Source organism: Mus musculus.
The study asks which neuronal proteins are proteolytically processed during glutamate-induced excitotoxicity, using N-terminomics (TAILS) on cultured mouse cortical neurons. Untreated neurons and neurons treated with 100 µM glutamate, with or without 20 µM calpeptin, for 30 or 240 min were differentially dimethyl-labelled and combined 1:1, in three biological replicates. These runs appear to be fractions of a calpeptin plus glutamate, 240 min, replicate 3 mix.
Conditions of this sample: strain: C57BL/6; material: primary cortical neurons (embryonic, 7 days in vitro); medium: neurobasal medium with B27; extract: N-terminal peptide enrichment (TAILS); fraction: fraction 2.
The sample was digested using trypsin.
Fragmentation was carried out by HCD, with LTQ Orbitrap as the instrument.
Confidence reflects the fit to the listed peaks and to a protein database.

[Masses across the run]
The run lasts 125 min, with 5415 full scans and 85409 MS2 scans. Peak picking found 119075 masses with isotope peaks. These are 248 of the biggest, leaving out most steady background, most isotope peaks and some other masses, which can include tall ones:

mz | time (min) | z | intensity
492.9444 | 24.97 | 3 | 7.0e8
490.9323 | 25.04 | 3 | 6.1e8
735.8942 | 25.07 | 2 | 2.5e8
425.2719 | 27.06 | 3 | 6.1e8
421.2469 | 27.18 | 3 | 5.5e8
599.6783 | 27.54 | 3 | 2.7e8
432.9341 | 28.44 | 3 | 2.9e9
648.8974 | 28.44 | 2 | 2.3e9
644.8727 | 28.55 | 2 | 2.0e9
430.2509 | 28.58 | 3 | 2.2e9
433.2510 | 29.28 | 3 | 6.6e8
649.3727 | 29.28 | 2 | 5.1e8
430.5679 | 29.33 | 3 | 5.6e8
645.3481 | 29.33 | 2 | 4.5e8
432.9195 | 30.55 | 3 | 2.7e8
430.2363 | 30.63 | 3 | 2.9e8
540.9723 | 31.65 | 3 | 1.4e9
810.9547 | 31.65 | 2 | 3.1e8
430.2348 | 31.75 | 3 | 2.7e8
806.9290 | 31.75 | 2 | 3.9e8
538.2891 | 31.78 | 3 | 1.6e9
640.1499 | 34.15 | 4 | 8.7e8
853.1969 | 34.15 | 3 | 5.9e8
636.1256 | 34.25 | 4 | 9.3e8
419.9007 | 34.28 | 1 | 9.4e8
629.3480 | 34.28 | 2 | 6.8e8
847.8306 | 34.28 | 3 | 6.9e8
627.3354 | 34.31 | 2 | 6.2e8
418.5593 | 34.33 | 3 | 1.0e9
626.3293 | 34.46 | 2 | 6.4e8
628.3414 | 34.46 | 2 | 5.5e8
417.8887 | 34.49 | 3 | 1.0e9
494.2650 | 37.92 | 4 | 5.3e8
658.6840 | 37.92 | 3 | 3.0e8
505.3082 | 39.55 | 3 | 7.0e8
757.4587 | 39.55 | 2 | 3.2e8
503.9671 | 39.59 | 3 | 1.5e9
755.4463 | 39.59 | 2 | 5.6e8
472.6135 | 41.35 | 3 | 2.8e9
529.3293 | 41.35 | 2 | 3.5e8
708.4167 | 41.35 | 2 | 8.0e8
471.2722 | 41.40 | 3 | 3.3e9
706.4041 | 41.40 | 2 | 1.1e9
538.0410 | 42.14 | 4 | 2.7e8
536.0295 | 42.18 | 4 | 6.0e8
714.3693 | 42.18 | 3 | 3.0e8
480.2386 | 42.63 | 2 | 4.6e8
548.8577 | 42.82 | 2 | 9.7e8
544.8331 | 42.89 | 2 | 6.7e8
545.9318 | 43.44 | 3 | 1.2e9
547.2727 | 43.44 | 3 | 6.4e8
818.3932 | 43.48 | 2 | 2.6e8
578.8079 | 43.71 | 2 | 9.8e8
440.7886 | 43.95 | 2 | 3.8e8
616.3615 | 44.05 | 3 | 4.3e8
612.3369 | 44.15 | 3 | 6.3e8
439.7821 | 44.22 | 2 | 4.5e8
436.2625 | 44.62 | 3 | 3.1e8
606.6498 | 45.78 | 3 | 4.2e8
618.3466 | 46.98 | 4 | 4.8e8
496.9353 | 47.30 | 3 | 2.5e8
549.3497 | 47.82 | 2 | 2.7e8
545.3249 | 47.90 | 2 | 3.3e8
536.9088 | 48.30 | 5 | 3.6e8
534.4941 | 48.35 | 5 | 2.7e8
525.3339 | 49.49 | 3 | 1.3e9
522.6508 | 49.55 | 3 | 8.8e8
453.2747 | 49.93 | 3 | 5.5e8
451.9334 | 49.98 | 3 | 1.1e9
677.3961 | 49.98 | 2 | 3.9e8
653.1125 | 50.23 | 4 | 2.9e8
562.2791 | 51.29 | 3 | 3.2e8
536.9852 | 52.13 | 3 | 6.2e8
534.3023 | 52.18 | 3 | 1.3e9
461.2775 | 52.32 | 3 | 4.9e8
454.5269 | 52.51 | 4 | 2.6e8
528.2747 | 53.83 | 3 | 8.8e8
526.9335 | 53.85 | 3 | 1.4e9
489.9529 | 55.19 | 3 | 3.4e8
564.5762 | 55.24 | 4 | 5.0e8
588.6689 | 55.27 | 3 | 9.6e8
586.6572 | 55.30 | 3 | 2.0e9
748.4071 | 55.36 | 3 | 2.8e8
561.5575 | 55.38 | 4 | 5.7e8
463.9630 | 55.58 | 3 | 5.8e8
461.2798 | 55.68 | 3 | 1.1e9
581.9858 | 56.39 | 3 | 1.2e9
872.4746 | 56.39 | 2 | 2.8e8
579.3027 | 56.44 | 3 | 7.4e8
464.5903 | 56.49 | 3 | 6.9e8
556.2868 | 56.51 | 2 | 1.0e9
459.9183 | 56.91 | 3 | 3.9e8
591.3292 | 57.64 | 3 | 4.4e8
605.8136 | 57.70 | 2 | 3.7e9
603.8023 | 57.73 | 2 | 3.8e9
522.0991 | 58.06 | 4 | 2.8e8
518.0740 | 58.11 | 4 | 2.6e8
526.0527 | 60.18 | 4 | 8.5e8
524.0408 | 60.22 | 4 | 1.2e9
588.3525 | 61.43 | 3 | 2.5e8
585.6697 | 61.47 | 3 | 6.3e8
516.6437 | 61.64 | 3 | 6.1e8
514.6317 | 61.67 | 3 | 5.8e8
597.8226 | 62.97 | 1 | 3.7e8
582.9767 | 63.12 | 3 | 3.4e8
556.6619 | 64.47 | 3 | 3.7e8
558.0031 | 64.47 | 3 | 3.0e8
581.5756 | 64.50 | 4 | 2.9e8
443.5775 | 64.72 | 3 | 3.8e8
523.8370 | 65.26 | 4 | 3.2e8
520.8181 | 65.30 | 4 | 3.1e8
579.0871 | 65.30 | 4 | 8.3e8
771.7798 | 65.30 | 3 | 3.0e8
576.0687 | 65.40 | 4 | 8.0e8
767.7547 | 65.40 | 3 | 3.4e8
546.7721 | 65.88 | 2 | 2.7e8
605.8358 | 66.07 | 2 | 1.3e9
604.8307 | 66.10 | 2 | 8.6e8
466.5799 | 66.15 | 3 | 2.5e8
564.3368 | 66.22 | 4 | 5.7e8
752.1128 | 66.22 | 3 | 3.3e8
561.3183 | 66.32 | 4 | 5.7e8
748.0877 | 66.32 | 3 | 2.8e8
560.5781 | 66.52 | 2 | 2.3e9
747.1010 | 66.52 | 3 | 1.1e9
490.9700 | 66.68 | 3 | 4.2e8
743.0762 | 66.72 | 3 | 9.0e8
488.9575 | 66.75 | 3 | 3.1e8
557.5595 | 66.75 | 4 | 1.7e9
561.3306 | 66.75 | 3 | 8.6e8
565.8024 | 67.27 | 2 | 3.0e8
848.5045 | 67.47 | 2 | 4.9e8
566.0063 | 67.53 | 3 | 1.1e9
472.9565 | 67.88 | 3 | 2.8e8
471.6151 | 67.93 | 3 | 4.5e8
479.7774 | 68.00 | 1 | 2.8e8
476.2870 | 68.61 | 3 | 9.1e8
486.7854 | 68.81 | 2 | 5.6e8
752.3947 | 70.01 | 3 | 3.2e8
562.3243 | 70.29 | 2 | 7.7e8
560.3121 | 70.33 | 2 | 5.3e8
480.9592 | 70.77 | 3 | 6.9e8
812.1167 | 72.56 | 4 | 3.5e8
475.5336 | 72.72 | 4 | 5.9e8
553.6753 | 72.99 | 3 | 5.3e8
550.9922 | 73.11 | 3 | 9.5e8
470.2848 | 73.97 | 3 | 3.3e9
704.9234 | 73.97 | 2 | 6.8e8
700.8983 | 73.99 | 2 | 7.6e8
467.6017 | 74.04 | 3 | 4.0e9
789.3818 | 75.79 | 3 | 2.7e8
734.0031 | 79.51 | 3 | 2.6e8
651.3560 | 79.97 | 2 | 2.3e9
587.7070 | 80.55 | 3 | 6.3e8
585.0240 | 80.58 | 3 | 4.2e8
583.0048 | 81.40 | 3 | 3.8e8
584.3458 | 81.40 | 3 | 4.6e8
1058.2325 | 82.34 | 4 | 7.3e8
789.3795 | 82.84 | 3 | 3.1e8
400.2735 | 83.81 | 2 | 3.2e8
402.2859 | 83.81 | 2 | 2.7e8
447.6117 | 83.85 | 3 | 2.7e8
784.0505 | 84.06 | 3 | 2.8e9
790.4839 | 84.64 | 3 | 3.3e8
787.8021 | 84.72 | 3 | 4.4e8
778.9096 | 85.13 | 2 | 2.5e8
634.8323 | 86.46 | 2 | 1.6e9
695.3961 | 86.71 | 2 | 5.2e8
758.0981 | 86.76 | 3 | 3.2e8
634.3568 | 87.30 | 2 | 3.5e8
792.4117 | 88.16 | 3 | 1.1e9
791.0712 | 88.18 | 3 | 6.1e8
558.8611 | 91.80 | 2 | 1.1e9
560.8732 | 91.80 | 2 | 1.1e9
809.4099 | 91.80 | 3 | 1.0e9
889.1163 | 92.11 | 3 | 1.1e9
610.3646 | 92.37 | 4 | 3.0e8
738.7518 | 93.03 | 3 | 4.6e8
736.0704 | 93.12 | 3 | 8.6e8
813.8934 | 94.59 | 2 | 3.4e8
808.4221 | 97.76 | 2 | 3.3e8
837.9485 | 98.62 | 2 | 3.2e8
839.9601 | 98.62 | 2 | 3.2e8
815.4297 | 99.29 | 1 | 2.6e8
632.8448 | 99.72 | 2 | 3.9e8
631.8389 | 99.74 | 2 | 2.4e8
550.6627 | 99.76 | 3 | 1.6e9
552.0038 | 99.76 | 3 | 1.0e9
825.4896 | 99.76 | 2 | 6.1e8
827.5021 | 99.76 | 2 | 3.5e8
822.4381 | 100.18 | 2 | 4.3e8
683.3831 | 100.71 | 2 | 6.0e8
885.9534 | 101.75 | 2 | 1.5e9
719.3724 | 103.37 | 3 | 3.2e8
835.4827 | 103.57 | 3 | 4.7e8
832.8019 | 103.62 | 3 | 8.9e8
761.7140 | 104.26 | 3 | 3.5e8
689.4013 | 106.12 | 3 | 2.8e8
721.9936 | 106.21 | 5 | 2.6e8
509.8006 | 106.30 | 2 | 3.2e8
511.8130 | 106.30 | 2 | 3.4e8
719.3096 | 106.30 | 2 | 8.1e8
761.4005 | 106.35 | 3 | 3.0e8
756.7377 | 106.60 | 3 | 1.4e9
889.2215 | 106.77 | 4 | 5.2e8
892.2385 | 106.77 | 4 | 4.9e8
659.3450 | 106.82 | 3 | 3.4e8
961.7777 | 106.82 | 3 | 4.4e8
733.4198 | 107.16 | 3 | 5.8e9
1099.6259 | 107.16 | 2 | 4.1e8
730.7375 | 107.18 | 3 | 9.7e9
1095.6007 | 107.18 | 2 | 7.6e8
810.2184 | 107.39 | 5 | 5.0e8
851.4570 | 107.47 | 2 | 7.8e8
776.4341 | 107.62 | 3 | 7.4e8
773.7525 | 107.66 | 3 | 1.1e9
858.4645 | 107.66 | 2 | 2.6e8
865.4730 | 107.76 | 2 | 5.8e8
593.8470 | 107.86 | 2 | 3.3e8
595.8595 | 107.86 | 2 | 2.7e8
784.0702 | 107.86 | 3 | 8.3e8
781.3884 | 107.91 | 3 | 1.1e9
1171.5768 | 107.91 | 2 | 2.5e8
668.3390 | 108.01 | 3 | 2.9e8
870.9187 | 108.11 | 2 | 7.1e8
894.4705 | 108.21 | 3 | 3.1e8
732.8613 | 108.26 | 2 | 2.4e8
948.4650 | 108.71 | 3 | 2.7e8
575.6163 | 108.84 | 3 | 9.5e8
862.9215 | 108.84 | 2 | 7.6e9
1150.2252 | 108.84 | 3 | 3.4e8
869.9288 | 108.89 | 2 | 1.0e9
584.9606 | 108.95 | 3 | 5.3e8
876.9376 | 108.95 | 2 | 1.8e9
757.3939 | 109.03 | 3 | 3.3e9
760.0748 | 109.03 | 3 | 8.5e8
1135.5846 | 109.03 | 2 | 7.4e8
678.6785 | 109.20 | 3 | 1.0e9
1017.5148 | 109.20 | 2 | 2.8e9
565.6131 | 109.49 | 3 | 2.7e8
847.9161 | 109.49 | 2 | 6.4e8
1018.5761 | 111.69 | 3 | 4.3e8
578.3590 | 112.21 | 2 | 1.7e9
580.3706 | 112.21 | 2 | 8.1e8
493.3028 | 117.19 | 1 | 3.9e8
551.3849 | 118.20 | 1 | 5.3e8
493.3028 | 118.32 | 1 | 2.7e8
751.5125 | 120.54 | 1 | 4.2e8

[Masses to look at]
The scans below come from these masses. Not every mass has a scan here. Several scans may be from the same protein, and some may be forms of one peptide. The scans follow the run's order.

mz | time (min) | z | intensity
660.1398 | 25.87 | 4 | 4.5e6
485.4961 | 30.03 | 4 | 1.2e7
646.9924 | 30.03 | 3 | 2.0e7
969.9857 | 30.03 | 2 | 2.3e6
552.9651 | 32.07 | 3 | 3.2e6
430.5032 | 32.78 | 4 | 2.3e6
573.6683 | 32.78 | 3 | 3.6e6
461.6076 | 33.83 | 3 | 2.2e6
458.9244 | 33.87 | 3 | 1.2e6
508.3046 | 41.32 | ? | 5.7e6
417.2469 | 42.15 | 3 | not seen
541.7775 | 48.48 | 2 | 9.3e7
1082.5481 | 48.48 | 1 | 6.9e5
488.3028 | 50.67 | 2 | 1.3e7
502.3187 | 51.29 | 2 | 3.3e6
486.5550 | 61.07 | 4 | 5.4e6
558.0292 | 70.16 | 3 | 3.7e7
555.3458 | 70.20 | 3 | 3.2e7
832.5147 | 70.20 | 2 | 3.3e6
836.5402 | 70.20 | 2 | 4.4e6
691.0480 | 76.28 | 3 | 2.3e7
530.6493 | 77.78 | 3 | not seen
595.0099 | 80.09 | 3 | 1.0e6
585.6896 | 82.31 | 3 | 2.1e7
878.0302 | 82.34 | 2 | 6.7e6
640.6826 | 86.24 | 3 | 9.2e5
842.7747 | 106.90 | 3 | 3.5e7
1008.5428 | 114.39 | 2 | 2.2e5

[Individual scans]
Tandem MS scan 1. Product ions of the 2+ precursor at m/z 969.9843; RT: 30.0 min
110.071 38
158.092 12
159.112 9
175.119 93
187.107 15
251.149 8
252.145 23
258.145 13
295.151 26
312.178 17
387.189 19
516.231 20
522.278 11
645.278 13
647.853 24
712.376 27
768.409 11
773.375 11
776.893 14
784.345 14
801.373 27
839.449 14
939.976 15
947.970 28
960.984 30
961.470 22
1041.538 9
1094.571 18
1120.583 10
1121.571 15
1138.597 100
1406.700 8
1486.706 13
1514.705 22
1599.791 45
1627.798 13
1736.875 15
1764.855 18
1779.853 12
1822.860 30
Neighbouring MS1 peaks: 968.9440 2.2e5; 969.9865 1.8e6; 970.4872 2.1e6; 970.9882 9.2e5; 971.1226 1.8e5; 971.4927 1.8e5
Call: [+28.0313]-ASAEEERPTTAAGTNLHR
Match probability: 0.90
Labelled peaks:
  175.119 y1
  312.178 y2
  768.409 y7
  839.449 y8
  1041.538 y10
  1138.597 y11
  647.853 y12 2+
  712.376 y13 2+
  776.893 y14 2+
  187.107 b2
  258.145 b3
  387.189 b4
  516.231 b5
  645.278 b6
  801.373 b7
  1514.705 b15
  1627.798 b16
  1764.855 b17
  158.092 y1-NH3
  295.151 y2-NH3
  522.278 y4-NH3
  1120.583 y11-H2O
  1121.571 y11-NH3
  1406.700 y13-NH3
  1822.860 y17-NH3
  784.345 b7-NH3
  159.112 a2
  773.375 a7
  1486.706 a15
  1599.791 a16
  960.984 p-H2O 2+
  961.470 p-NH3 2+
  251.149 internal-LH
  110.071 imm H

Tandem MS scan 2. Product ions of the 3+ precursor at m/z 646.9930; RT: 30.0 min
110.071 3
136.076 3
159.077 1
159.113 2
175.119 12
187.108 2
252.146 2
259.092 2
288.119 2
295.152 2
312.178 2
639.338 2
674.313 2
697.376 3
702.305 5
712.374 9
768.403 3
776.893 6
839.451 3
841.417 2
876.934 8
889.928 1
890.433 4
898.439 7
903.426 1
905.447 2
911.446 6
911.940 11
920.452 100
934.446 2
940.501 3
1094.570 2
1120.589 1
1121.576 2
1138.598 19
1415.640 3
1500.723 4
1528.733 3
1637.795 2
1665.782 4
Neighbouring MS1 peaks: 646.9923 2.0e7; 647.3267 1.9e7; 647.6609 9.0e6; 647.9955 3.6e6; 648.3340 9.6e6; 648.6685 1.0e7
The same neutral mass as scan 1, in a different charge state and at about the same time. The peaks in common include that scan's b2, y1, y2, y8, y11, y13 2+ and y14 2+.
Call: [+28.0313]-ASAEEERPTTAAGTNLHR
Match probability: 0.90
Labelled peaks:
  175.119 y1
  312.178 y2
  697.376 y6
  839.451 y8
  940.501 y9
  1138.598 y11
  712.374 y13 2+
  776.893 y14 2+
  841.417 y15 2+
  876.934 y16 2+
  920.452 y17 2+
  187.108 b2
  295.152 y2-NH3
  1120.589 y11-H2O
  1121.576 y11-NH3
  639.338 y12-NH3 2+
  911.446 y17-H2O 2+
  911.940 y17-NH3 2+
  159.113 a2
  159.077 internal-SA
  259.092 internal-EE
  288.119 internal-SAE
  110.071 imm H

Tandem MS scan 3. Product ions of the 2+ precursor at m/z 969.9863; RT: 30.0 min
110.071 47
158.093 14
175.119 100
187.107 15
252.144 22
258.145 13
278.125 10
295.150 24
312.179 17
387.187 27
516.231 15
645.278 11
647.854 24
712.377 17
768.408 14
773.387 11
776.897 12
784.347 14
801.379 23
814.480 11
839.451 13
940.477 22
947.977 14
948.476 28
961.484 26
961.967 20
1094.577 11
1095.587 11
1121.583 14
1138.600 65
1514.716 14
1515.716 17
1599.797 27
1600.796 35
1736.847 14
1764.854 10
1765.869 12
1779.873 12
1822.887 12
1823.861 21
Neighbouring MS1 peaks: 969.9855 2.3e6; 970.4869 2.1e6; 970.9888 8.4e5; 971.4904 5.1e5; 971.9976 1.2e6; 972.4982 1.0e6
Same neutral mass as scan 2, at another charge and at about the same time. Recurring here: scan 2's b2, y1, y2, y8, y11, y13 2+ and y14 2+.
Call: [+28.0313]-ASAEEERPTTAAGTNLHR
Match probability: 0.90
Labelled peaks:
  175.119 y1
  312.179 y2
  768.408 y7
  839.451 y8
  1138.600 y11
  647.854 y12 2+
  712.377 y13 2+
  776.897 y14 2+
  187.107 b2
  258.145 b3
  387.187 b4
  516.231 b5
  645.278 b6
  801.379 b7
  1514.716 b15
  1764.854 b17
  158.093 y1-NH3
  295.150 y2-NH3
  1121.583 y11-NH3
  1822.887 y17-NH3
  784.347 b7-NH3
  961.484 p-NH3 2+
  110.071 imm H
  1515.716 b15 M+1
  1765.869 b17 M+1

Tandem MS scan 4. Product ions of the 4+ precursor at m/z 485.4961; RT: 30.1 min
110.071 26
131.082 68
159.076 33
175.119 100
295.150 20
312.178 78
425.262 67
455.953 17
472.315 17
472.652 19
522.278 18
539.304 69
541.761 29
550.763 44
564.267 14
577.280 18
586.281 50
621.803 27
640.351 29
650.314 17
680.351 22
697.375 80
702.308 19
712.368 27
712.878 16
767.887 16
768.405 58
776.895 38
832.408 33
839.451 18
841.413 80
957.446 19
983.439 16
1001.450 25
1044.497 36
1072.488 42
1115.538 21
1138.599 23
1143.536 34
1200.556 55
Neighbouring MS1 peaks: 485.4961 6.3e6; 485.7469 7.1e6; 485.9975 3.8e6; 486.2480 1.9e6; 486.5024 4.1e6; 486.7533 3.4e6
The same neutral mass as scan 1, at another charge and at about the same time. Recurring here: scan 1's y1, y2, y7, y8, y11, y13 2+ and y14 2+.
Call: [+28.0313]-ASAEEERPTTAAGTNLHR
Match probability: 0.90
Labelled peaks:
  175.119 y1
  312.178 y2
  425.262 y3
  539.304 y4
  640.351 y5
  697.375 y6
  768.405 y7
  839.451 y8
  1138.599 y11
  712.368 y13 2+
  776.895 y14 2+
  841.413 y15 2+
  550.763 b10 2+
  586.281 b11 2+
  621.803 b12 2+
  650.314 b13 2+
  295.150 y2-NH3
  522.278 y4-NH3
  680.351 y6-NH3
  767.887 y14-H2O 2+
  832.408 y15-H2O 2+
  541.761 b10-H2O 2+
  577.280 b11-H2O 2+
  131.082 internal-SA-CO
  159.076 internal-SA
  110.071 imm H

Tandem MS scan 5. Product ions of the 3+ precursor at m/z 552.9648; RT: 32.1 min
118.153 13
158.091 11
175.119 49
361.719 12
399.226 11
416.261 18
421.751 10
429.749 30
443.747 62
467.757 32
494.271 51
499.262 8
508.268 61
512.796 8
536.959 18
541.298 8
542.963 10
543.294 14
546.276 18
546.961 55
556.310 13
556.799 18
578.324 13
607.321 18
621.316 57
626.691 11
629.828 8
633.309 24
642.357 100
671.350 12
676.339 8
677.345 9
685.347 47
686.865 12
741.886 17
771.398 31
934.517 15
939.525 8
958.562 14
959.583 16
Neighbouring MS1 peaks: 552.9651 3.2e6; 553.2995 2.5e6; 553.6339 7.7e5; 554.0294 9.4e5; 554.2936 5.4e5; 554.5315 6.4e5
Call: no confident match

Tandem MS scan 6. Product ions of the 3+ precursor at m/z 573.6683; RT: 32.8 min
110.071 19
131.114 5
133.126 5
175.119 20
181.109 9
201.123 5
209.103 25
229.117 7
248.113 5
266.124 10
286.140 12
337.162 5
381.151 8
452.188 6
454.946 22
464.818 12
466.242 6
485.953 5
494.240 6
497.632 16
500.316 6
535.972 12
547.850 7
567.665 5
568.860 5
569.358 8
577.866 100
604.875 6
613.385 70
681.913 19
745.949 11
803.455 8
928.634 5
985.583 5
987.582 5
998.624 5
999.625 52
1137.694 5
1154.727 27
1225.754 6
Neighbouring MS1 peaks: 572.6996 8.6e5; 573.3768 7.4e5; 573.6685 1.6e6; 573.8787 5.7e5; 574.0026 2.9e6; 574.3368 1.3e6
Call: LDGAHAPELTK[+28.0313]K[+28.0313]VQR
Match probability: 0.85
Labelled peaks:
  175.119 y1
  928.634 y7
  464.818 y7 2+
  1154.727 y9
  577.866 y9 2+
  1225.754 y10
  613.385 y10 2+
  681.913 y11 2+
  745.949 y13 2+
  497.632 y13 3+
  803.455 y14 2+
  535.972 y14 3+
  229.117 b2
  286.140 b3
  494.240 b5
  1137.694 y9-NH3
  568.860 y9-H2O 2+
  569.358 y9-NH3 2+
  604.875 y10-NH3 2+
  201.123 a2
  466.242 a5
  567.665 p-H2O 3+
  181.109 internal-AH-CO
  209.103 internal-AH
  266.124 internal-GAH
  337.162 internal-GAHA
  381.151 internal-DGAH
  110.071 imm H

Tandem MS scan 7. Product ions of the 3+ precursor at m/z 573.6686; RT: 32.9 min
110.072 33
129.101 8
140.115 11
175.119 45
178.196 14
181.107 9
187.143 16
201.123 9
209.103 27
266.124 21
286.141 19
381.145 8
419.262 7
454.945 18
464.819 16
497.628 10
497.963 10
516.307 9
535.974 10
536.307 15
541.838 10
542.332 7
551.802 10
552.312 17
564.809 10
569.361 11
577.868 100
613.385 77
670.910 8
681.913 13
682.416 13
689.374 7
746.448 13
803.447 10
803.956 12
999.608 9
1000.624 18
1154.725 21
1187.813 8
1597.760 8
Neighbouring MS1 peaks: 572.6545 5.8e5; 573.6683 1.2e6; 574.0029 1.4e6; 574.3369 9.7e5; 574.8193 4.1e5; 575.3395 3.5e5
Same precursor as scan 6 and at about the same time. The peaks in common include that scan's y1, y7 2+, y9, y9 2+, y10 2+, y11 2+, y13 3+ and y14 3+.
Call: LDGAHAPELTK[+28.0313]K[+28.0313]VQR
Match probability: 0.85
Labelled peaks:
  175.119 y1
  464.819 y7 2+
  1154.725 y9
  577.868 y9 2+
  613.385 y10 2+
  681.913 y11 2+
  497.628 y13 3+
  535.974 y14 3+
  286.141 b3
  201.123 a2
  181.107 internal-AH-CO
  209.103 internal-AH
  266.124 internal-GAH
  110.072 imm H
  497.963 y13 3+ M+1
  536.307 y14 3+ M+1
  682.416 y11 2+ M+1

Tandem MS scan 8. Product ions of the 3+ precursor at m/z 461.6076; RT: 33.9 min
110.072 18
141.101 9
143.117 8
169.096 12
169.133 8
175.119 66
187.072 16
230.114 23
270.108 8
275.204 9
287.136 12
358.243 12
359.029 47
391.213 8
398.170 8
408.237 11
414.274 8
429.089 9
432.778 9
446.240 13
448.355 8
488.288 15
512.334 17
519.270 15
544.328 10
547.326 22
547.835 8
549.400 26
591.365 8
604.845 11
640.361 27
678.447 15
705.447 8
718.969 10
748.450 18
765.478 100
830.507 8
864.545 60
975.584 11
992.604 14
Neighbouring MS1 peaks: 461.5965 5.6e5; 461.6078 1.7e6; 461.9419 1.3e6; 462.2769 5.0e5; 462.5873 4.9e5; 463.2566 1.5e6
Call: [+32.0564]-AADTQVSETLK[+32.0564]R
Match probability: 0.90
Labelled peaks:
  175.119 y1
  448.355 y3
  549.400 y4
  275.204 y4 2+
  678.447 y5
  765.478 y6
  864.545 y7
  432.778 y7 2+
  992.604 y8
  547.326 y9 2+
  640.361 y11 2+
  391.213 b4
  519.270 b5
  604.845 b11 2+
  748.450 y6-NH3
  975.584 y8-NH3
  488.288 y8-NH3 2+
  187.072 internal-AD
  230.114 internal-TQ

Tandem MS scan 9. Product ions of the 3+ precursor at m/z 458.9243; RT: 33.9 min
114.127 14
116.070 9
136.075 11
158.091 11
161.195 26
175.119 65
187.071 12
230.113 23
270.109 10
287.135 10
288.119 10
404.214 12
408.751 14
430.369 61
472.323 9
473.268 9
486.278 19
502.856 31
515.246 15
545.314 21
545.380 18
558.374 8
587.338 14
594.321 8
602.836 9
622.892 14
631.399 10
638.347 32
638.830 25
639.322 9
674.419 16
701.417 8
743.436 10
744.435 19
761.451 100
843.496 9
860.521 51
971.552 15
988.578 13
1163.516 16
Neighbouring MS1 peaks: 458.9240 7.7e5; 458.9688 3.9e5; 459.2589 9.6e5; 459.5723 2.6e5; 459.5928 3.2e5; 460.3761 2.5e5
Call: [+28.0313]-AADTQVSETLK[+28.0313]R
Match probability: 0.90
Labelled peaks:
  175.119 y1
  545.380 y4
  674.419 y5
  761.451 y6
  860.521 y7
  988.578 y8
  545.314 y9 2+
  602.836 y10 2+
  638.347 y11 2+
  515.246 b5
  158.091 y1-NH3
  743.436 y6-H2O
  843.496 y7-NH3
  971.552 y8-NH3
  486.278 y8-NH3 2+
  594.321 y10-NH3 2+
  187.071 internal-AD
  230.113 internal-TQ
  270.109 internal-ADT-H2O
  288.119 internal-ADT

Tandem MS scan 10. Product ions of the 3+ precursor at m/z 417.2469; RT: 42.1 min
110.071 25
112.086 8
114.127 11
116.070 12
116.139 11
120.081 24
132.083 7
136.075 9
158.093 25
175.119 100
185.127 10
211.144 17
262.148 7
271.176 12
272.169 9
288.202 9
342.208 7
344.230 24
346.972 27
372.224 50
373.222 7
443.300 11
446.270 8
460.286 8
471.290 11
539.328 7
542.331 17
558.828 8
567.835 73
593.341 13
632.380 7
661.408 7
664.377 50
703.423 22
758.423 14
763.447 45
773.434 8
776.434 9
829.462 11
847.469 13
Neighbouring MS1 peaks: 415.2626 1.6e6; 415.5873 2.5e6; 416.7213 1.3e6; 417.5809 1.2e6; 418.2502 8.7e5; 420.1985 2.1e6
Call: [+28.0313]-SGSAK[+28.0313]VAFSAIR
Match probability: 0.90
Labelled peaks:
  175.119 y1
  288.202 y2
  446.270 y4
  593.341 y5
  664.377 y6
  763.447 y7
  460.286 y8 2+
  539.328 y10 2+
  567.835 y11 2+
  116.070 b1
  158.093 y1-NH3
  271.176 y2-NH3
  342.208 y3-NH3
  373.222 y7-H2O 2+
  558.828 y11-H2O 2+
  185.127 internal-AI
  372.224 internal-GSAK[+28.0313]
  112.086 imm R-NH3
  120.081 imm F

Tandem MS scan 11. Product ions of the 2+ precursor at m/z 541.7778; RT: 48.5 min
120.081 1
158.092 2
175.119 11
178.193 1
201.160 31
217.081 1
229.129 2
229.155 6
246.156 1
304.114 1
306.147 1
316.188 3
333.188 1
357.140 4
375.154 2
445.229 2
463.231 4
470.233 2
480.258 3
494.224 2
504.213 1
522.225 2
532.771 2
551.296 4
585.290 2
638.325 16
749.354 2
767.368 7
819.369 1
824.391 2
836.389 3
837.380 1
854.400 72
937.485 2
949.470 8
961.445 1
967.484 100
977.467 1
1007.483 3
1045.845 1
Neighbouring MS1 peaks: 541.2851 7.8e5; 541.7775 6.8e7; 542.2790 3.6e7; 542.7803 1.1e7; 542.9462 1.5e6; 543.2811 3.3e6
Call: [+28.0313]-SISESAFSAR
Match probability: 0.90
Labelled peaks:
  175.119 y1
  246.156 y2
  333.188 y3
  480.258 y4
  551.296 y5
  638.325 y6
  767.368 y7
  854.400 y8
  967.484 y9
  229.155 b2
  316.188 b3
  445.229 b4
  158.092 y1-NH3
  229.129 y2-NH3
  463.231 y4-NH3
  749.354 y7-H2O
  836.389 y8-H2O
  837.380 y8-NH3
  949.470 y9-H2O
  585.290 b6-H2O
  201.160 a2
  532.771 p-H2O 2+
  217.081 internal-SE
  304.114 internal-SES
  306.147 internal-SAF
  375.154 internal-SESA
  120.081 imm F

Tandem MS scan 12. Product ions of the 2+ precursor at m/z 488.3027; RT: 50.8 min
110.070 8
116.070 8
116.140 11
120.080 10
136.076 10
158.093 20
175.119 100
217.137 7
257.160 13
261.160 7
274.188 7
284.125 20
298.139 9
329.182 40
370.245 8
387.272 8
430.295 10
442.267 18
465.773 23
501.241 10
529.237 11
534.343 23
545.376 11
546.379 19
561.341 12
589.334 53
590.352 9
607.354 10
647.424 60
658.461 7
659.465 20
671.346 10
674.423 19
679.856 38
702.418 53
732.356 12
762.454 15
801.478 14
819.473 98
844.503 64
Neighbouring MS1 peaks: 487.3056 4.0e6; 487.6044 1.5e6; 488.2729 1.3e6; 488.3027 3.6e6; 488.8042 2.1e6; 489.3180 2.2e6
Call: [+28.0313]-KGDIFLVR
Match probability: 0.80
Also possible: K[+28.0313]GDIFLVR [0.10]
Localization is not certain.
Labelled peaks for the leading candidate:
  175.119 y1
  274.188 y2
  387.272 y3
  534.343 y4
  647.424 y5
  762.454 y6
  819.473 y7
  329.182 b3
  442.267 b4
  589.334 b5
  702.418 b6
  158.093 y1-NH3
  257.160 y2-NH3
  370.245 y3-NH3
  561.341 a5
  674.423 a6
  261.160 internal-IF
  120.080 imm F

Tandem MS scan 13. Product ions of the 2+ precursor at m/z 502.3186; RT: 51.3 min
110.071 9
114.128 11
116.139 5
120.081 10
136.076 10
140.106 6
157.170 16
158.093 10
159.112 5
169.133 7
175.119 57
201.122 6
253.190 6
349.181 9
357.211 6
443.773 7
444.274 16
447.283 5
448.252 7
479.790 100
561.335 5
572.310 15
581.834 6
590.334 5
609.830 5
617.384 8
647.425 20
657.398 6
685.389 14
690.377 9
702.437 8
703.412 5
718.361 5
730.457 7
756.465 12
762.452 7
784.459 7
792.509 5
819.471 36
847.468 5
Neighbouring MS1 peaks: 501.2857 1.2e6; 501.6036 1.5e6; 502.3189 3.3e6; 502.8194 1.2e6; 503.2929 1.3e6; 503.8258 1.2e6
Call: [+28.0313]-K[+28.0313]GDIFLVR
Match probability: 0.90
Labelled peaks:
  175.119 y1
  647.425 y5
  762.452 y6
  819.471 y7
  357.211 b3
  730.457 b6
  158.093 y1-NH3
  157.170 a1
  120.081 imm F

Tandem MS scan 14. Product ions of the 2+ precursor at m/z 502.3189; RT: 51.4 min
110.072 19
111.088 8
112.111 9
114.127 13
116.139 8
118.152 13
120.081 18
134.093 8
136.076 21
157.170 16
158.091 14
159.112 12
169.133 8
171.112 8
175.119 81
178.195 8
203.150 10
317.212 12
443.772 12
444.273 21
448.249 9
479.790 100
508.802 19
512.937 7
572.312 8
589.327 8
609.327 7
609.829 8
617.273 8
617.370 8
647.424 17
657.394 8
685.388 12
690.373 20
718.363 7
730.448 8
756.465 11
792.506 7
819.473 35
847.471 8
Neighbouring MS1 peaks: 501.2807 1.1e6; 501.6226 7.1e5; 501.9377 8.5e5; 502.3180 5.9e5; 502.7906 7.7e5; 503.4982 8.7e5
Same precursor as scan 13 and at about the same time. Recurring here: scan 13's b6, y1, y5 and y7.
Call: [+28.0313]-K[+28.0313]GDIFLVR
Match probability: 0.90
Labelled peaks:
  175.119 y1
  647.424 y5
  819.473 y7
  617.370 b5
  730.448 b6
  158.091 y1-NH3
  157.170 a1
  120.081 imm F

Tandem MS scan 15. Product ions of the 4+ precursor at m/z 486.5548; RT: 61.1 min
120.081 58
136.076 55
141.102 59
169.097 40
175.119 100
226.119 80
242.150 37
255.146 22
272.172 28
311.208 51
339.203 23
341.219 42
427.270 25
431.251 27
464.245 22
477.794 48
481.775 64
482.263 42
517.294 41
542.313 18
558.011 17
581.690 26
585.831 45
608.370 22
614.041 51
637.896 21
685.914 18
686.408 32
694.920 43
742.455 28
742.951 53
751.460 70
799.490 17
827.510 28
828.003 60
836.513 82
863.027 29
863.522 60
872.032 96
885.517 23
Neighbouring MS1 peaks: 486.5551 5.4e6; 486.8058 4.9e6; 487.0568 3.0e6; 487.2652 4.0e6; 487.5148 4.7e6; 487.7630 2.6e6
Call: [+32.0564]-APAGILNGK[+32.0564]LVSAQIRDR
Match probability: 0.40
Labelled peaks:
  175.119 y1
  637.896 y11 2+
  694.920 y12 2+
  751.460 y13 2+
  836.513 y15 2+
  558.011 y15 3+
  872.032 y16 2+
  581.690 y16 3+
  614.041 y17 3+
  685.914 y12-H2O 2+
  686.408 y12-NH3 2+
  742.455 y13-H2O 2+
  742.951 y13-NH3 2+
  799.490 y14-NH3 2+
  827.510 y15-H2O 2+
  828.003 y15-NH3 2+
  863.027 y16-H2O 2+
  863.522 y16-NH3 2+
  141.102 internal-PA-CO
  169.097 internal-PA
  226.119 internal-PAG
  242.150 internal-QI
  339.203 internal-PAGI
  341.219 internal-ILN

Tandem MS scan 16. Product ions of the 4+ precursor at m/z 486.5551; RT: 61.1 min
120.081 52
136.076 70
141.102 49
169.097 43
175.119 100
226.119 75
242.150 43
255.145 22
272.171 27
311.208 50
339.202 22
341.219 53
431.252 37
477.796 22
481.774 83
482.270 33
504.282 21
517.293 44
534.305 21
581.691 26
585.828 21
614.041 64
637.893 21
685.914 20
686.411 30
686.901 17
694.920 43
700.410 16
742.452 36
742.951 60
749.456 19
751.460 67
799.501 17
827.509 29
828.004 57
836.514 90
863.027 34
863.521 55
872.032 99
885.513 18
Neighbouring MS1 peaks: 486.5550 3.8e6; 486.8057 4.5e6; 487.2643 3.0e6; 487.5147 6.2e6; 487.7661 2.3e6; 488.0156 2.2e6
Call: [+32.0564]-APAGILNGK[+32.0564]LVSAQIRDR
Match probability: 0.40
Labelled peaks:
  175.119 y1
  637.893 y11 2+
  694.920 y12 2+
  751.460 y13 2+
  836.514 y15 2+
  872.032 y16 2+
  581.691 y16 3+
  614.041 y17 3+
  685.914 y12-H2O 2+
  686.411 y12-NH3 2+
  742.452 y13-H2O 2+
  742.951 y13-NH3 2+
  827.509 y15-H2O 2+
  828.004 y15-NH3 2+
  863.027 y16-H2O 2+
  863.521 y16-NH3 2+
  141.102 internal-PA-CO
  169.097 internal-PA
  226.119 internal-PAG
  242.150 internal-QI
  339.202 internal-PAGI
  341.219 internal-ILN

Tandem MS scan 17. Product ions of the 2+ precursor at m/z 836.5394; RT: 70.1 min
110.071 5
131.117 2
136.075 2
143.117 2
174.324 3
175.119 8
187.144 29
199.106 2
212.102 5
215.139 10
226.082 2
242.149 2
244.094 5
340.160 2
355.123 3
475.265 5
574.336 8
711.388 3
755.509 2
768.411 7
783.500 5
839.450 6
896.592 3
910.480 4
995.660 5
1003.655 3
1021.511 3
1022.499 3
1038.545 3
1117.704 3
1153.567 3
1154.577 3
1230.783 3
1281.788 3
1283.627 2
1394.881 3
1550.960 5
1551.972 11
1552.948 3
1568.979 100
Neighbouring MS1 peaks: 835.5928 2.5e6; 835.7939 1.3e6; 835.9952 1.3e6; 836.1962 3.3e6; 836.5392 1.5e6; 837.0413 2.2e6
Call: [+32.0564]-APAGILNGK[+32.0564]LVSAQIR
Match probability: 0.40
Labelled peaks:
  175.119 y1
  574.336 y5
  1003.655 y9
  1117.704 y10
  1230.783 y11
  1568.979 y15
  1550.960 y15-H2O
  242.149 internal-QI

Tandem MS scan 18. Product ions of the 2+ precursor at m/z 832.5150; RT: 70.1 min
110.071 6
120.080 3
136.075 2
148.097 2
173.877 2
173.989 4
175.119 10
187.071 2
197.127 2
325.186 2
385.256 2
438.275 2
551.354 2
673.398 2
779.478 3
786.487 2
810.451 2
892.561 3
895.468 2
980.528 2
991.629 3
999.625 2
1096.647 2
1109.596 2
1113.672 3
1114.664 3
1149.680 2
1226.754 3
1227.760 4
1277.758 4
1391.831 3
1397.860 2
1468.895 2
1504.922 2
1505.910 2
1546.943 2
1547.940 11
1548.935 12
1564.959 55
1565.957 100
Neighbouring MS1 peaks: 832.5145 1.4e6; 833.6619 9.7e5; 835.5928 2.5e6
Call: [+28.0313]-APAGILNGK[+28.0313]LVSAQIR
Match probability: 0.90
Labelled peaks:
  175.119 y1
  673.398 y6
  786.487 y7
  999.625 y9
  1113.672 y10
  1226.754 y11
  1564.959 y15
  197.127 b2
  325.186 b4
  438.275 b5
  551.354 b6
  991.629 b10
  1096.647 y10-NH3
  1546.943 y15-H2O
  1547.940 y15-NH3
  1227.760 y11 M+1
  1548.935 y15-NH3 M+1
  1565.957 y15 M+1

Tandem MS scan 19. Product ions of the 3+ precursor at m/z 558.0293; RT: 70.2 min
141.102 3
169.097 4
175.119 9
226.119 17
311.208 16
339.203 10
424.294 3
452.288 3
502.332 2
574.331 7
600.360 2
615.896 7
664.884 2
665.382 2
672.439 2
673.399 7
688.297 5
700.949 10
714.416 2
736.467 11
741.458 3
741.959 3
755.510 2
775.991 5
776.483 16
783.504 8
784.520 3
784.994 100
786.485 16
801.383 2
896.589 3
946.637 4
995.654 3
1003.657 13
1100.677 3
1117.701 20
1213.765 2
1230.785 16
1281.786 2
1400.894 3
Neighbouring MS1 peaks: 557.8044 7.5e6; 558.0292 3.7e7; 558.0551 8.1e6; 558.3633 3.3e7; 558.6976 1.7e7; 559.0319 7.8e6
Relative to scan 18, the neutral mass is about 8.05 Da heavier. Shared peaks include that scan's y1, y6 and y7.
Call: [+32.0564]-APAGILNGK[+32.0564]LVSAQIR
Match probability: 0.90
Labelled peaks:
  175.119 y1
  574.331 y5
  673.399 y6
  786.485 y7
  946.637 y8
  1003.657 y9
  502.332 y9 2+
  1117.701 y10
  1230.785 y11
  615.896 y11 2+
  672.439 y12 2+
  1400.894 y13
  700.949 y13 2+
  736.467 y14 2+
  784.994 y15 2+
  1100.677 y10-NH3
  1213.765 y11-NH3
  775.991 y15-H2O 2+
  776.483 y15-NH3 2+
  141.102 internal-PA-CO
  169.097 internal-PA
  226.119 internal-PAG
  339.203 internal-PAGI
  452.288 internal-PAGIL

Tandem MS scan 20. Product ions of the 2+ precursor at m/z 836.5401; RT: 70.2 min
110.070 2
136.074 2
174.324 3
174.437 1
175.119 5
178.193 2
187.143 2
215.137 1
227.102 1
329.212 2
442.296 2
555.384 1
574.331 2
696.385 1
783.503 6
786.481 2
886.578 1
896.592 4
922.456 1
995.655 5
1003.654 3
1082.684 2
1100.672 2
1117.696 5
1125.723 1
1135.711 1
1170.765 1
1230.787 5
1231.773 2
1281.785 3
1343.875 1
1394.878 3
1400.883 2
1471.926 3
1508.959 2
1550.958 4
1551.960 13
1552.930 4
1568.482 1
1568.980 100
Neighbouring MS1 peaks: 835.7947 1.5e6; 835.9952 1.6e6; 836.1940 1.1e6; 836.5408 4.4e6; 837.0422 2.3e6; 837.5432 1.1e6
Same neutral mass as scan 19, at another charge and at about the same time. Recurring here: that scan's y1, y5, y7, y9, y10, y11 and y13.
Call: [+32.0564]-APAGILNGK[+32.0564]LVSAQIR
Match probability: 0.90
Labelled peaks:
  175.119 y1
  574.331 y5
  786.481 y7
  1003.654 y9
  1117.696 y10
  1230.787 y11
  1343.875 y12
  1400.883 y13
  1471.926 y14
  1568.980 y15
  329.212 b4
  442.296 b5
  555.384 b6
  1100.672 y10-NH3
  1550.958 y15-H2O
  1551.960 y15-NH3

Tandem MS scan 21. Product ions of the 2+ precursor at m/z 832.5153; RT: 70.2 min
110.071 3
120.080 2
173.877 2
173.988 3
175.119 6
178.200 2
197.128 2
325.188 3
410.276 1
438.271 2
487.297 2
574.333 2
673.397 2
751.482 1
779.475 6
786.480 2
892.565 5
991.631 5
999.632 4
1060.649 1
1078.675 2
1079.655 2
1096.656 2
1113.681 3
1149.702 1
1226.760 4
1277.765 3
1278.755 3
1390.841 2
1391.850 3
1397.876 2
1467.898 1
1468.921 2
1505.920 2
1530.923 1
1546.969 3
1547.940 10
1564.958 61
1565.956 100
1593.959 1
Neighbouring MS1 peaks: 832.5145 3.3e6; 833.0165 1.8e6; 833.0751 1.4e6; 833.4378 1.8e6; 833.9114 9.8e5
The same precursor as scan 18 and at about the same time. Shared peaks include that scan's b10, y1, y6, y7, y9, y10, y11 and y15.
Call: [+28.0313]-APAGILNGK[+28.0313]LVSAQIR
Match probability: 0.90
Labelled peaks:
  175.119 y1
  487.297 y4
  574.333 y5
  673.397 y6
  786.480 y7
  999.632 y9
  1113.681 y10
  1226.760 y11
  1467.898 y14
  1564.958 y15
  197.128 b2
  325.188 b4
  438.271 b5
  991.631 b10
  1096.656 y10-NH3
  1547.940 y15-NH3
  410.276 a5
  1565.956 y15 M+1

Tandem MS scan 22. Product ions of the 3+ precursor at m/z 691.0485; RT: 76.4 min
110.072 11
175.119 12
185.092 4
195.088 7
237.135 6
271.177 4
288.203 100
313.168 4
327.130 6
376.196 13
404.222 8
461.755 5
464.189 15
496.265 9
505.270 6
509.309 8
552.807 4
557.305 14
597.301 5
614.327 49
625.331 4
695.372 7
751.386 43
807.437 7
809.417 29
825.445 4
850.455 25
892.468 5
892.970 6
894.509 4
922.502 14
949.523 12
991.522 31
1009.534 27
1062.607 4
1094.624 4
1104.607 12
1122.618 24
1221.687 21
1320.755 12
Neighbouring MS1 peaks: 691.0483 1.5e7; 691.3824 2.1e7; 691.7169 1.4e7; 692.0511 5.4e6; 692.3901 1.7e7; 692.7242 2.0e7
Call: no confident match

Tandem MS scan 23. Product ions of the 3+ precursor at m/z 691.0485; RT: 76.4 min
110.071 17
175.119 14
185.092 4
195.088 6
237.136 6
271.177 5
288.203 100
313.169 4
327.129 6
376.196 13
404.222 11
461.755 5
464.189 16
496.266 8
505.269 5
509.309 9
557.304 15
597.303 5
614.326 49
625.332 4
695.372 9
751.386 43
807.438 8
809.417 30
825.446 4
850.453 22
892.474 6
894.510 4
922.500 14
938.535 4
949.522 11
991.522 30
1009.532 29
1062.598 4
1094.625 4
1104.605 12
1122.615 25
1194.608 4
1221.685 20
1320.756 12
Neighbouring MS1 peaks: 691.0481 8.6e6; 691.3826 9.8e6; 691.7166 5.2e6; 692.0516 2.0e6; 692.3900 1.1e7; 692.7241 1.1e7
Call: no confident match

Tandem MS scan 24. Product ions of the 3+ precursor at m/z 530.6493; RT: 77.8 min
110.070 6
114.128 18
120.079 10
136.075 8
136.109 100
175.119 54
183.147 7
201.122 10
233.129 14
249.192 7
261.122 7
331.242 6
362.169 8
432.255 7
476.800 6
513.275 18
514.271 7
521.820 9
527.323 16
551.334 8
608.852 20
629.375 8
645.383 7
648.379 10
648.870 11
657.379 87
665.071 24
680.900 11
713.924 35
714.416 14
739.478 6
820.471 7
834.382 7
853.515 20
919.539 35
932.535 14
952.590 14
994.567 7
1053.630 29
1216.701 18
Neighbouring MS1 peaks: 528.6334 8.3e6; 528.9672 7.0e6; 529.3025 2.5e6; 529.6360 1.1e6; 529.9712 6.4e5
Call: [+32.0564]-MLPYTVNFK[+32.0564]VSAR
Match probability: 0.90
Labelled peaks:
  175.119 y1
  432.255 y4
  739.478 y6
  853.515 y7
  952.590 y8
  476.800 y8 2+
  1053.630 y9
  527.323 y9 2+
  1216.701 y10
  608.852 y10 2+
  657.379 y11 2+
  713.924 y12 2+
  629.375 b10 2+
  648.379 y11-H2O 2+
  648.870 y11-NH3 2+
  136.109 a1
  249.192 a2
  201.122 internal-TV
  233.129 internal-PY-CO
  261.122 internal-PY
  362.169 internal-PYT
  120.079 imm F
  136.075 imm Y

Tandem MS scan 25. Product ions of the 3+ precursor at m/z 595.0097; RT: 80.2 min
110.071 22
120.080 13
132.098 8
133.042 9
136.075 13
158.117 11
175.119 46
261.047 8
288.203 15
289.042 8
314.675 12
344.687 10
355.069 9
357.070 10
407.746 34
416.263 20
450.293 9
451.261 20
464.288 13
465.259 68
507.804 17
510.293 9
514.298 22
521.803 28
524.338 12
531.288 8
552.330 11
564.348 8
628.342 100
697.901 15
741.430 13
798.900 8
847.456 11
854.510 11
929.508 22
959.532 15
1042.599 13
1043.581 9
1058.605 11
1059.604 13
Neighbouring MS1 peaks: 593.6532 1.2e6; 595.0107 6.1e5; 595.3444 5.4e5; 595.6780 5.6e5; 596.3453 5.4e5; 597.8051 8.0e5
Call: DMK[+28.0313]K[+28.0313]ELQLIPDQLR
Match probability: 0.85
Labelled peaks:
  175.119 y1
  288.203 y2
  416.263 y3
  531.288 y4
  628.342 y5
  314.675 y5 2+
  741.430 y6
  854.510 y7
  344.687 b5 2+
  929.508 b7
  465.259 b7 2+
  1042.599 b8
  521.803 b8 2+

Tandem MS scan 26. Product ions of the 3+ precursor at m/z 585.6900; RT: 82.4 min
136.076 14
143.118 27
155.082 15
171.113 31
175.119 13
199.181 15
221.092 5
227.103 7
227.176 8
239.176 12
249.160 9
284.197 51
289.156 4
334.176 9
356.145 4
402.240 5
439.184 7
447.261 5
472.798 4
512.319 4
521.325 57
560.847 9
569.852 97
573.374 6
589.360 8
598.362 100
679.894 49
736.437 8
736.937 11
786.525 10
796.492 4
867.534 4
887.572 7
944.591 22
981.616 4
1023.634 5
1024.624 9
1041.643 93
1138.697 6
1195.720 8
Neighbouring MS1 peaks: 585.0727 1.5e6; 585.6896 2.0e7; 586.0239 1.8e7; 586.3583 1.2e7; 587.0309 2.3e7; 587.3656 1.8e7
Call: GILLYGPPGTGK[+28.0313]TLIAR
Match probability: 0.85
Labelled peaks:
  175.119 y1
  573.374 y5
  786.525 y7
  887.572 y8
  944.591 y9
  472.798 y9 2+
  1041.643 y10
  521.325 y10 2+
  1138.697 y11
  569.852 y11 2+
  1195.720 y12
  598.362 y12 2+
  679.894 y13 2+
  736.437 y14 2+
  171.113 b2
  284.197 b3
  1023.634 y10-H2O
  1024.624 y10-NH3
  512.319 y10-H2O 2+
  560.847 y11-H2O 2+
  589.360 y12-H2O 2+
  143.118 a2
  155.082 internal-GP
  199.181 internal-IL-CO
  221.092 internal-YG
  227.176 internal-IL
  334.176 internal-LYG
  447.261 internal-LLYG
  136.076 imm Y
  736.937 y14 2+ M+1

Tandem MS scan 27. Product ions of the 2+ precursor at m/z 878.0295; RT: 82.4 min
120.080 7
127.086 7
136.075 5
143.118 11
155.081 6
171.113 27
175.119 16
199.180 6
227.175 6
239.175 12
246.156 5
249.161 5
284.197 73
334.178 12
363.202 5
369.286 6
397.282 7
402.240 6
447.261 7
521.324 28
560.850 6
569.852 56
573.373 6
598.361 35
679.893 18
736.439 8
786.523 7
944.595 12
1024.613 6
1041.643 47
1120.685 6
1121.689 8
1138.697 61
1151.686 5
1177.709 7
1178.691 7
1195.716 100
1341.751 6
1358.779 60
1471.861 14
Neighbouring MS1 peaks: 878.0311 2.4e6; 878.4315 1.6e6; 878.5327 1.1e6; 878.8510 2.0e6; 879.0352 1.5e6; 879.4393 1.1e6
Same neutral mass as scan 26, at another charge and at about the same time. Shared peaks include that scan's y10, y10 2+, y11, y11 2+, y12, y12 2+, y13 2+ and y14 2+.
Call: GILLYGPPGTGK[+28.0313]TLIAR
Match probability: 0.85
Labelled peaks:
  175.119 y1
  246.156 y2
  573.373 y5
  786.523 y7
  944.595 y9
  1041.643 y10
  521.324 y10 2+
  1138.697 y11
  569.852 y11 2+
  1195.716 y12
  598.361 y12 2+
  1358.779 y13
  679.893 y13 2+
  1471.861 y14
  736.439 y14 2+
  171.113 b2
  284.197 b3
  397.282 b4
  1024.613 y10-NH3
  1120.685 y11-H2O
  560.850 y11-H2O 2+
  1177.709 y12-H2O
  1178.691 y12-NH3
  1341.751 y13-NH3
  143.118 a2
  369.286 a4
  127.086 internal-GP-CO
  155.081 internal-GP
  199.180 internal-IL-CO
  227.175 internal-IL
  334.178 internal-LYG
  447.261 internal-LLYG
  136.075 imm Y
  1121.689 y11-H2O M+1

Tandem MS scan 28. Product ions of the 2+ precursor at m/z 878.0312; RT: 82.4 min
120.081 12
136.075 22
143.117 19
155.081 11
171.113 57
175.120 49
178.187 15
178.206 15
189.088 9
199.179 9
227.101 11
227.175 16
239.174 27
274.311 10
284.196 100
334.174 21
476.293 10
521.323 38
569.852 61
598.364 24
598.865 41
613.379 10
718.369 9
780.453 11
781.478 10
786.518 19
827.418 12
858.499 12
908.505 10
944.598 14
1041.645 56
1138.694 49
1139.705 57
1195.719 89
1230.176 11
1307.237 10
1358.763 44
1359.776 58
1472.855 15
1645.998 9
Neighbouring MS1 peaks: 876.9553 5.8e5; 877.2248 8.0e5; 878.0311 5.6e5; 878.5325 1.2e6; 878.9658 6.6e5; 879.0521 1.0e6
Same neutral mass as scan 26, at another charge and at about the same time. Recurring here: that scan's y7, y9, y10, y10 2+, y11, y11 2+, y12 and y12 2+.
Call: GILLYGPPGTGK[+28.0313]TLIAR
Match probability: 0.80
Labelled peaks:
  175.120 y1
  786.518 y7
  944.598 y9
  1041.645 y10
  521.323 y10 2+
  1138.694 y11
  569.852 y11 2+
  1195.719 y12
  598.364 y12 2+
  1358.763 y13
  171.113 b2
  284.196 b3
  143.117 a2
  155.081 internal-GP
  199.179 internal-IL-CO
  227.175 internal-IL
  334.174 internal-LYG
  136.075 imm Y
  1139.705 y11 M+1
  1359.776 y13 M+1

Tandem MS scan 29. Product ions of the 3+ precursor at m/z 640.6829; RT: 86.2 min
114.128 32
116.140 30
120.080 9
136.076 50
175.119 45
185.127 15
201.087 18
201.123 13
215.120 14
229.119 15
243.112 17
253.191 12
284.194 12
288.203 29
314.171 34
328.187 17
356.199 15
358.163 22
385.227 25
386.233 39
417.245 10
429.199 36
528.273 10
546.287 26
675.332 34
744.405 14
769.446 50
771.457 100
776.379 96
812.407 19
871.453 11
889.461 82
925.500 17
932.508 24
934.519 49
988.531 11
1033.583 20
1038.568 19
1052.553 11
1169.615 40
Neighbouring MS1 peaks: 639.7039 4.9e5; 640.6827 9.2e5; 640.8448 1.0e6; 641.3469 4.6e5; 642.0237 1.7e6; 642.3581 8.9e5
Call: [+28.0313]-LK[+28.0313]DLGADYVLTEEELR
Match probability: 0.90
Labelled peaks:
  175.119 y1
  288.203 y2
  417.245 y3
  546.287 y4
  675.332 y5
  776.379 y6
  889.461 y7
  988.531 y8
  769.446 b7
  385.227 b7 2+
  932.508 b8
  528.273 y4-H2O
  871.453 y7-H2O
  114.128 a1
  201.123 internal-DL-CO
  229.119 internal-DL
  136.076 imm Y

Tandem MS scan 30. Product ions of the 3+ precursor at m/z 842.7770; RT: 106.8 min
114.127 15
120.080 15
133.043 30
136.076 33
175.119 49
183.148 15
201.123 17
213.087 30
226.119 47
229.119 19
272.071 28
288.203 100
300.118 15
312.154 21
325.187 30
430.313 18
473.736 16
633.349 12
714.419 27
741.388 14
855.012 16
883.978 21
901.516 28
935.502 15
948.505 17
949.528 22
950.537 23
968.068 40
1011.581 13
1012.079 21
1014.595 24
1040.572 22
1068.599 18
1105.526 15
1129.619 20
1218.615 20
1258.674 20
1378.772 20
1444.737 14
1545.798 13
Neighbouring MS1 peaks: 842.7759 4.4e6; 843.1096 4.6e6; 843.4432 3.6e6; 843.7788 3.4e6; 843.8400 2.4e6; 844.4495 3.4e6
Call: ETVVEVPQVTWEDIGGLEDVK[+28.0313]R
Match probability: 0.40
Labelled peaks:
  175.119 y1
  430.313 y3
  901.516 y8
  1014.595 y9
  1129.619 y10
  1258.674 y11
  1444.737 y12
  1545.798 y13
  935.502 y16 2+
  213.087 b2-H2O
  312.154 b3-H2O
  325.187 internal-VPQ

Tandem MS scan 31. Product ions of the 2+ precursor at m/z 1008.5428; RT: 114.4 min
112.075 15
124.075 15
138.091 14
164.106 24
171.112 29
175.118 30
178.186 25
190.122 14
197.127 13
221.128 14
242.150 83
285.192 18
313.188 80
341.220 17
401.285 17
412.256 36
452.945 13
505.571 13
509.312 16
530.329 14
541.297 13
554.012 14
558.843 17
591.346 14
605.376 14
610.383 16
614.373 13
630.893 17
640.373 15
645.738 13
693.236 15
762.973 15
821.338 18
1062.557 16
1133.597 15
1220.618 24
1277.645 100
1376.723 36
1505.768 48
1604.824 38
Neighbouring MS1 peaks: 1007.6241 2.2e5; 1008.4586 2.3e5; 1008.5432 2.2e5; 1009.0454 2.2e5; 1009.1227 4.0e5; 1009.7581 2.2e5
Call: AAVAVVEVGSAQQFEELLR
Match probability: 0.99
Labelled peaks:
  175.118 y1
  401.285 y3
  530.329 y4
  1062.557 y8
  1133.597 y9
  1220.618 y10
  1277.645 y11
  1376.723 y12
  1505.768 y13
  1604.824 y14
  242.150 b3
  313.188 b4
  412.256 b5
  640.373 b7
  285.192 a4
  171.112 internal-AV
  341.220 internal-AVAV

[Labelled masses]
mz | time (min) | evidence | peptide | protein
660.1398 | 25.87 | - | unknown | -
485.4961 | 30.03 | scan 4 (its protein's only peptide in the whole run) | [+28.0313]-ASAEEERPTTAAGTNLHR | Gpc2 (rests on one peptide)
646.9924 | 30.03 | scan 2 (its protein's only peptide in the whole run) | [+28.0313]-ASAEEERPTTAAGTNLHR | Gpc2 (rests on one peptide)
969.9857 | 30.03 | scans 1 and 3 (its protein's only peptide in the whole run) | [+28.0313]-ASAEEERPTTAAGTNLHR | Gpc2 (rests on one peptide)
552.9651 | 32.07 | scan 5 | unknown | -
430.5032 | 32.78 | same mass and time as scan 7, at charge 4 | LDGAHAPELTK[+28.0313]K[+28.0313]VQR | Glrx3
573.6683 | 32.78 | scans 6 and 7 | LDGAHAPELTK[+28.0313]K[+28.0313]VQR | Glrx3
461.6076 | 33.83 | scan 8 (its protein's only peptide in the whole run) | [+32.0564]-AADTQVSETLK[+32.0564]R | Gcn1 (rests on one peptide)
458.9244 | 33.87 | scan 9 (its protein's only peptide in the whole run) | [+28.0313]-AADTQVSETLK[+28.0313]R | Gcn1 (rests on one peptide)
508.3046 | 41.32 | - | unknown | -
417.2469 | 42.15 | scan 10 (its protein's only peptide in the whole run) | [+28.0313]-SGSAK[+28.0313]VAFSAIR | Cbln1 (rests on one peptide)
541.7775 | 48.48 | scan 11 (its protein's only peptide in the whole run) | [+28.0313]-SISESAFSAR | Gpc4 (rests on one peptide)
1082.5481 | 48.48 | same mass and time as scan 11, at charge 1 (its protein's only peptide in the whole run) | [+28.0313]-SISESAFSAR | Gpc4 (rests on one peptide)
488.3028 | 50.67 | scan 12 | [+28.0313]-KGDIFLVR (site uncertain) | Vcp
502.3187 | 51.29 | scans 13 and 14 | [+28.0313]-K[+28.0313]GDIFLVR | Vcp
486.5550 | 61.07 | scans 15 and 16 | [+32.0564]-APAGILNGK[+32.0564]LVSAQIRDR (only a guess) | Mthfd1, if the peptide is right
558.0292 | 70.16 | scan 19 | [+32.0564]-APAGILNGK[+32.0564]LVSAQIR | Mthfd1
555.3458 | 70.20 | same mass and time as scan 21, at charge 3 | [+28.0313]-APAGILNGK[+28.0313]LVSAQIR | Mthfd1
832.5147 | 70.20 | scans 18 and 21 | [+28.0313]-APAGILNGK[+28.0313]LVSAQIR | Mthfd1
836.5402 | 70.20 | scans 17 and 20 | [+32.0564]-APAGILNGK[+32.0564]LVSAQIR | Mthfd1
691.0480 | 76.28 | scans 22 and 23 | unknown | -
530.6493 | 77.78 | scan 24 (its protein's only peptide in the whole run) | [+32.0564]-MLPYTVNFK[+32.0564]VSAR | Wdr11 (rests on one peptide)
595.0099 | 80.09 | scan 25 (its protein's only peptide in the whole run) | DMK[+28.0313]K[+28.0313]ELQLIPDQLR | Nup88 (rests on one peptide)
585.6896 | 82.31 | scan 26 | GILLYGPPGTGK[+28.0313]TLIAR | Vcp
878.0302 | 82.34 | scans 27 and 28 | GILLYGPPGTGK[+28.0313]TLIAR | Vcp
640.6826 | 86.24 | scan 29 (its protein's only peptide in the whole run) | [+28.0313]-LK[+28.0313]DLGADYVLTEEELR | Mecr (rests on one peptide)
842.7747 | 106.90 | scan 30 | ETVVEVPQVTWEDIGGLEDVK[+28.0313]R (only a guess) | Vcp, if the peptide is right
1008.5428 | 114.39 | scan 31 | AAVAVVEVGSAQQFEELLR | Glrx3

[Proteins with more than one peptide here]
- Scans 6, 7 and 31: 2 peptides of Glutaredoxin-3 (Glrx3, Q9CQM9). These scans cover residues 11-29 and 102-116 of its 337 residues.
- Scans 12, 13, 14, 26 and 27: 2 peptides of Transitional endoplasmic reticulum ATPase (Vcp, Q01853). These scans cover residues 148-155 and 240-256 of its 806 residues. Scans 28 and 30 may belong here too.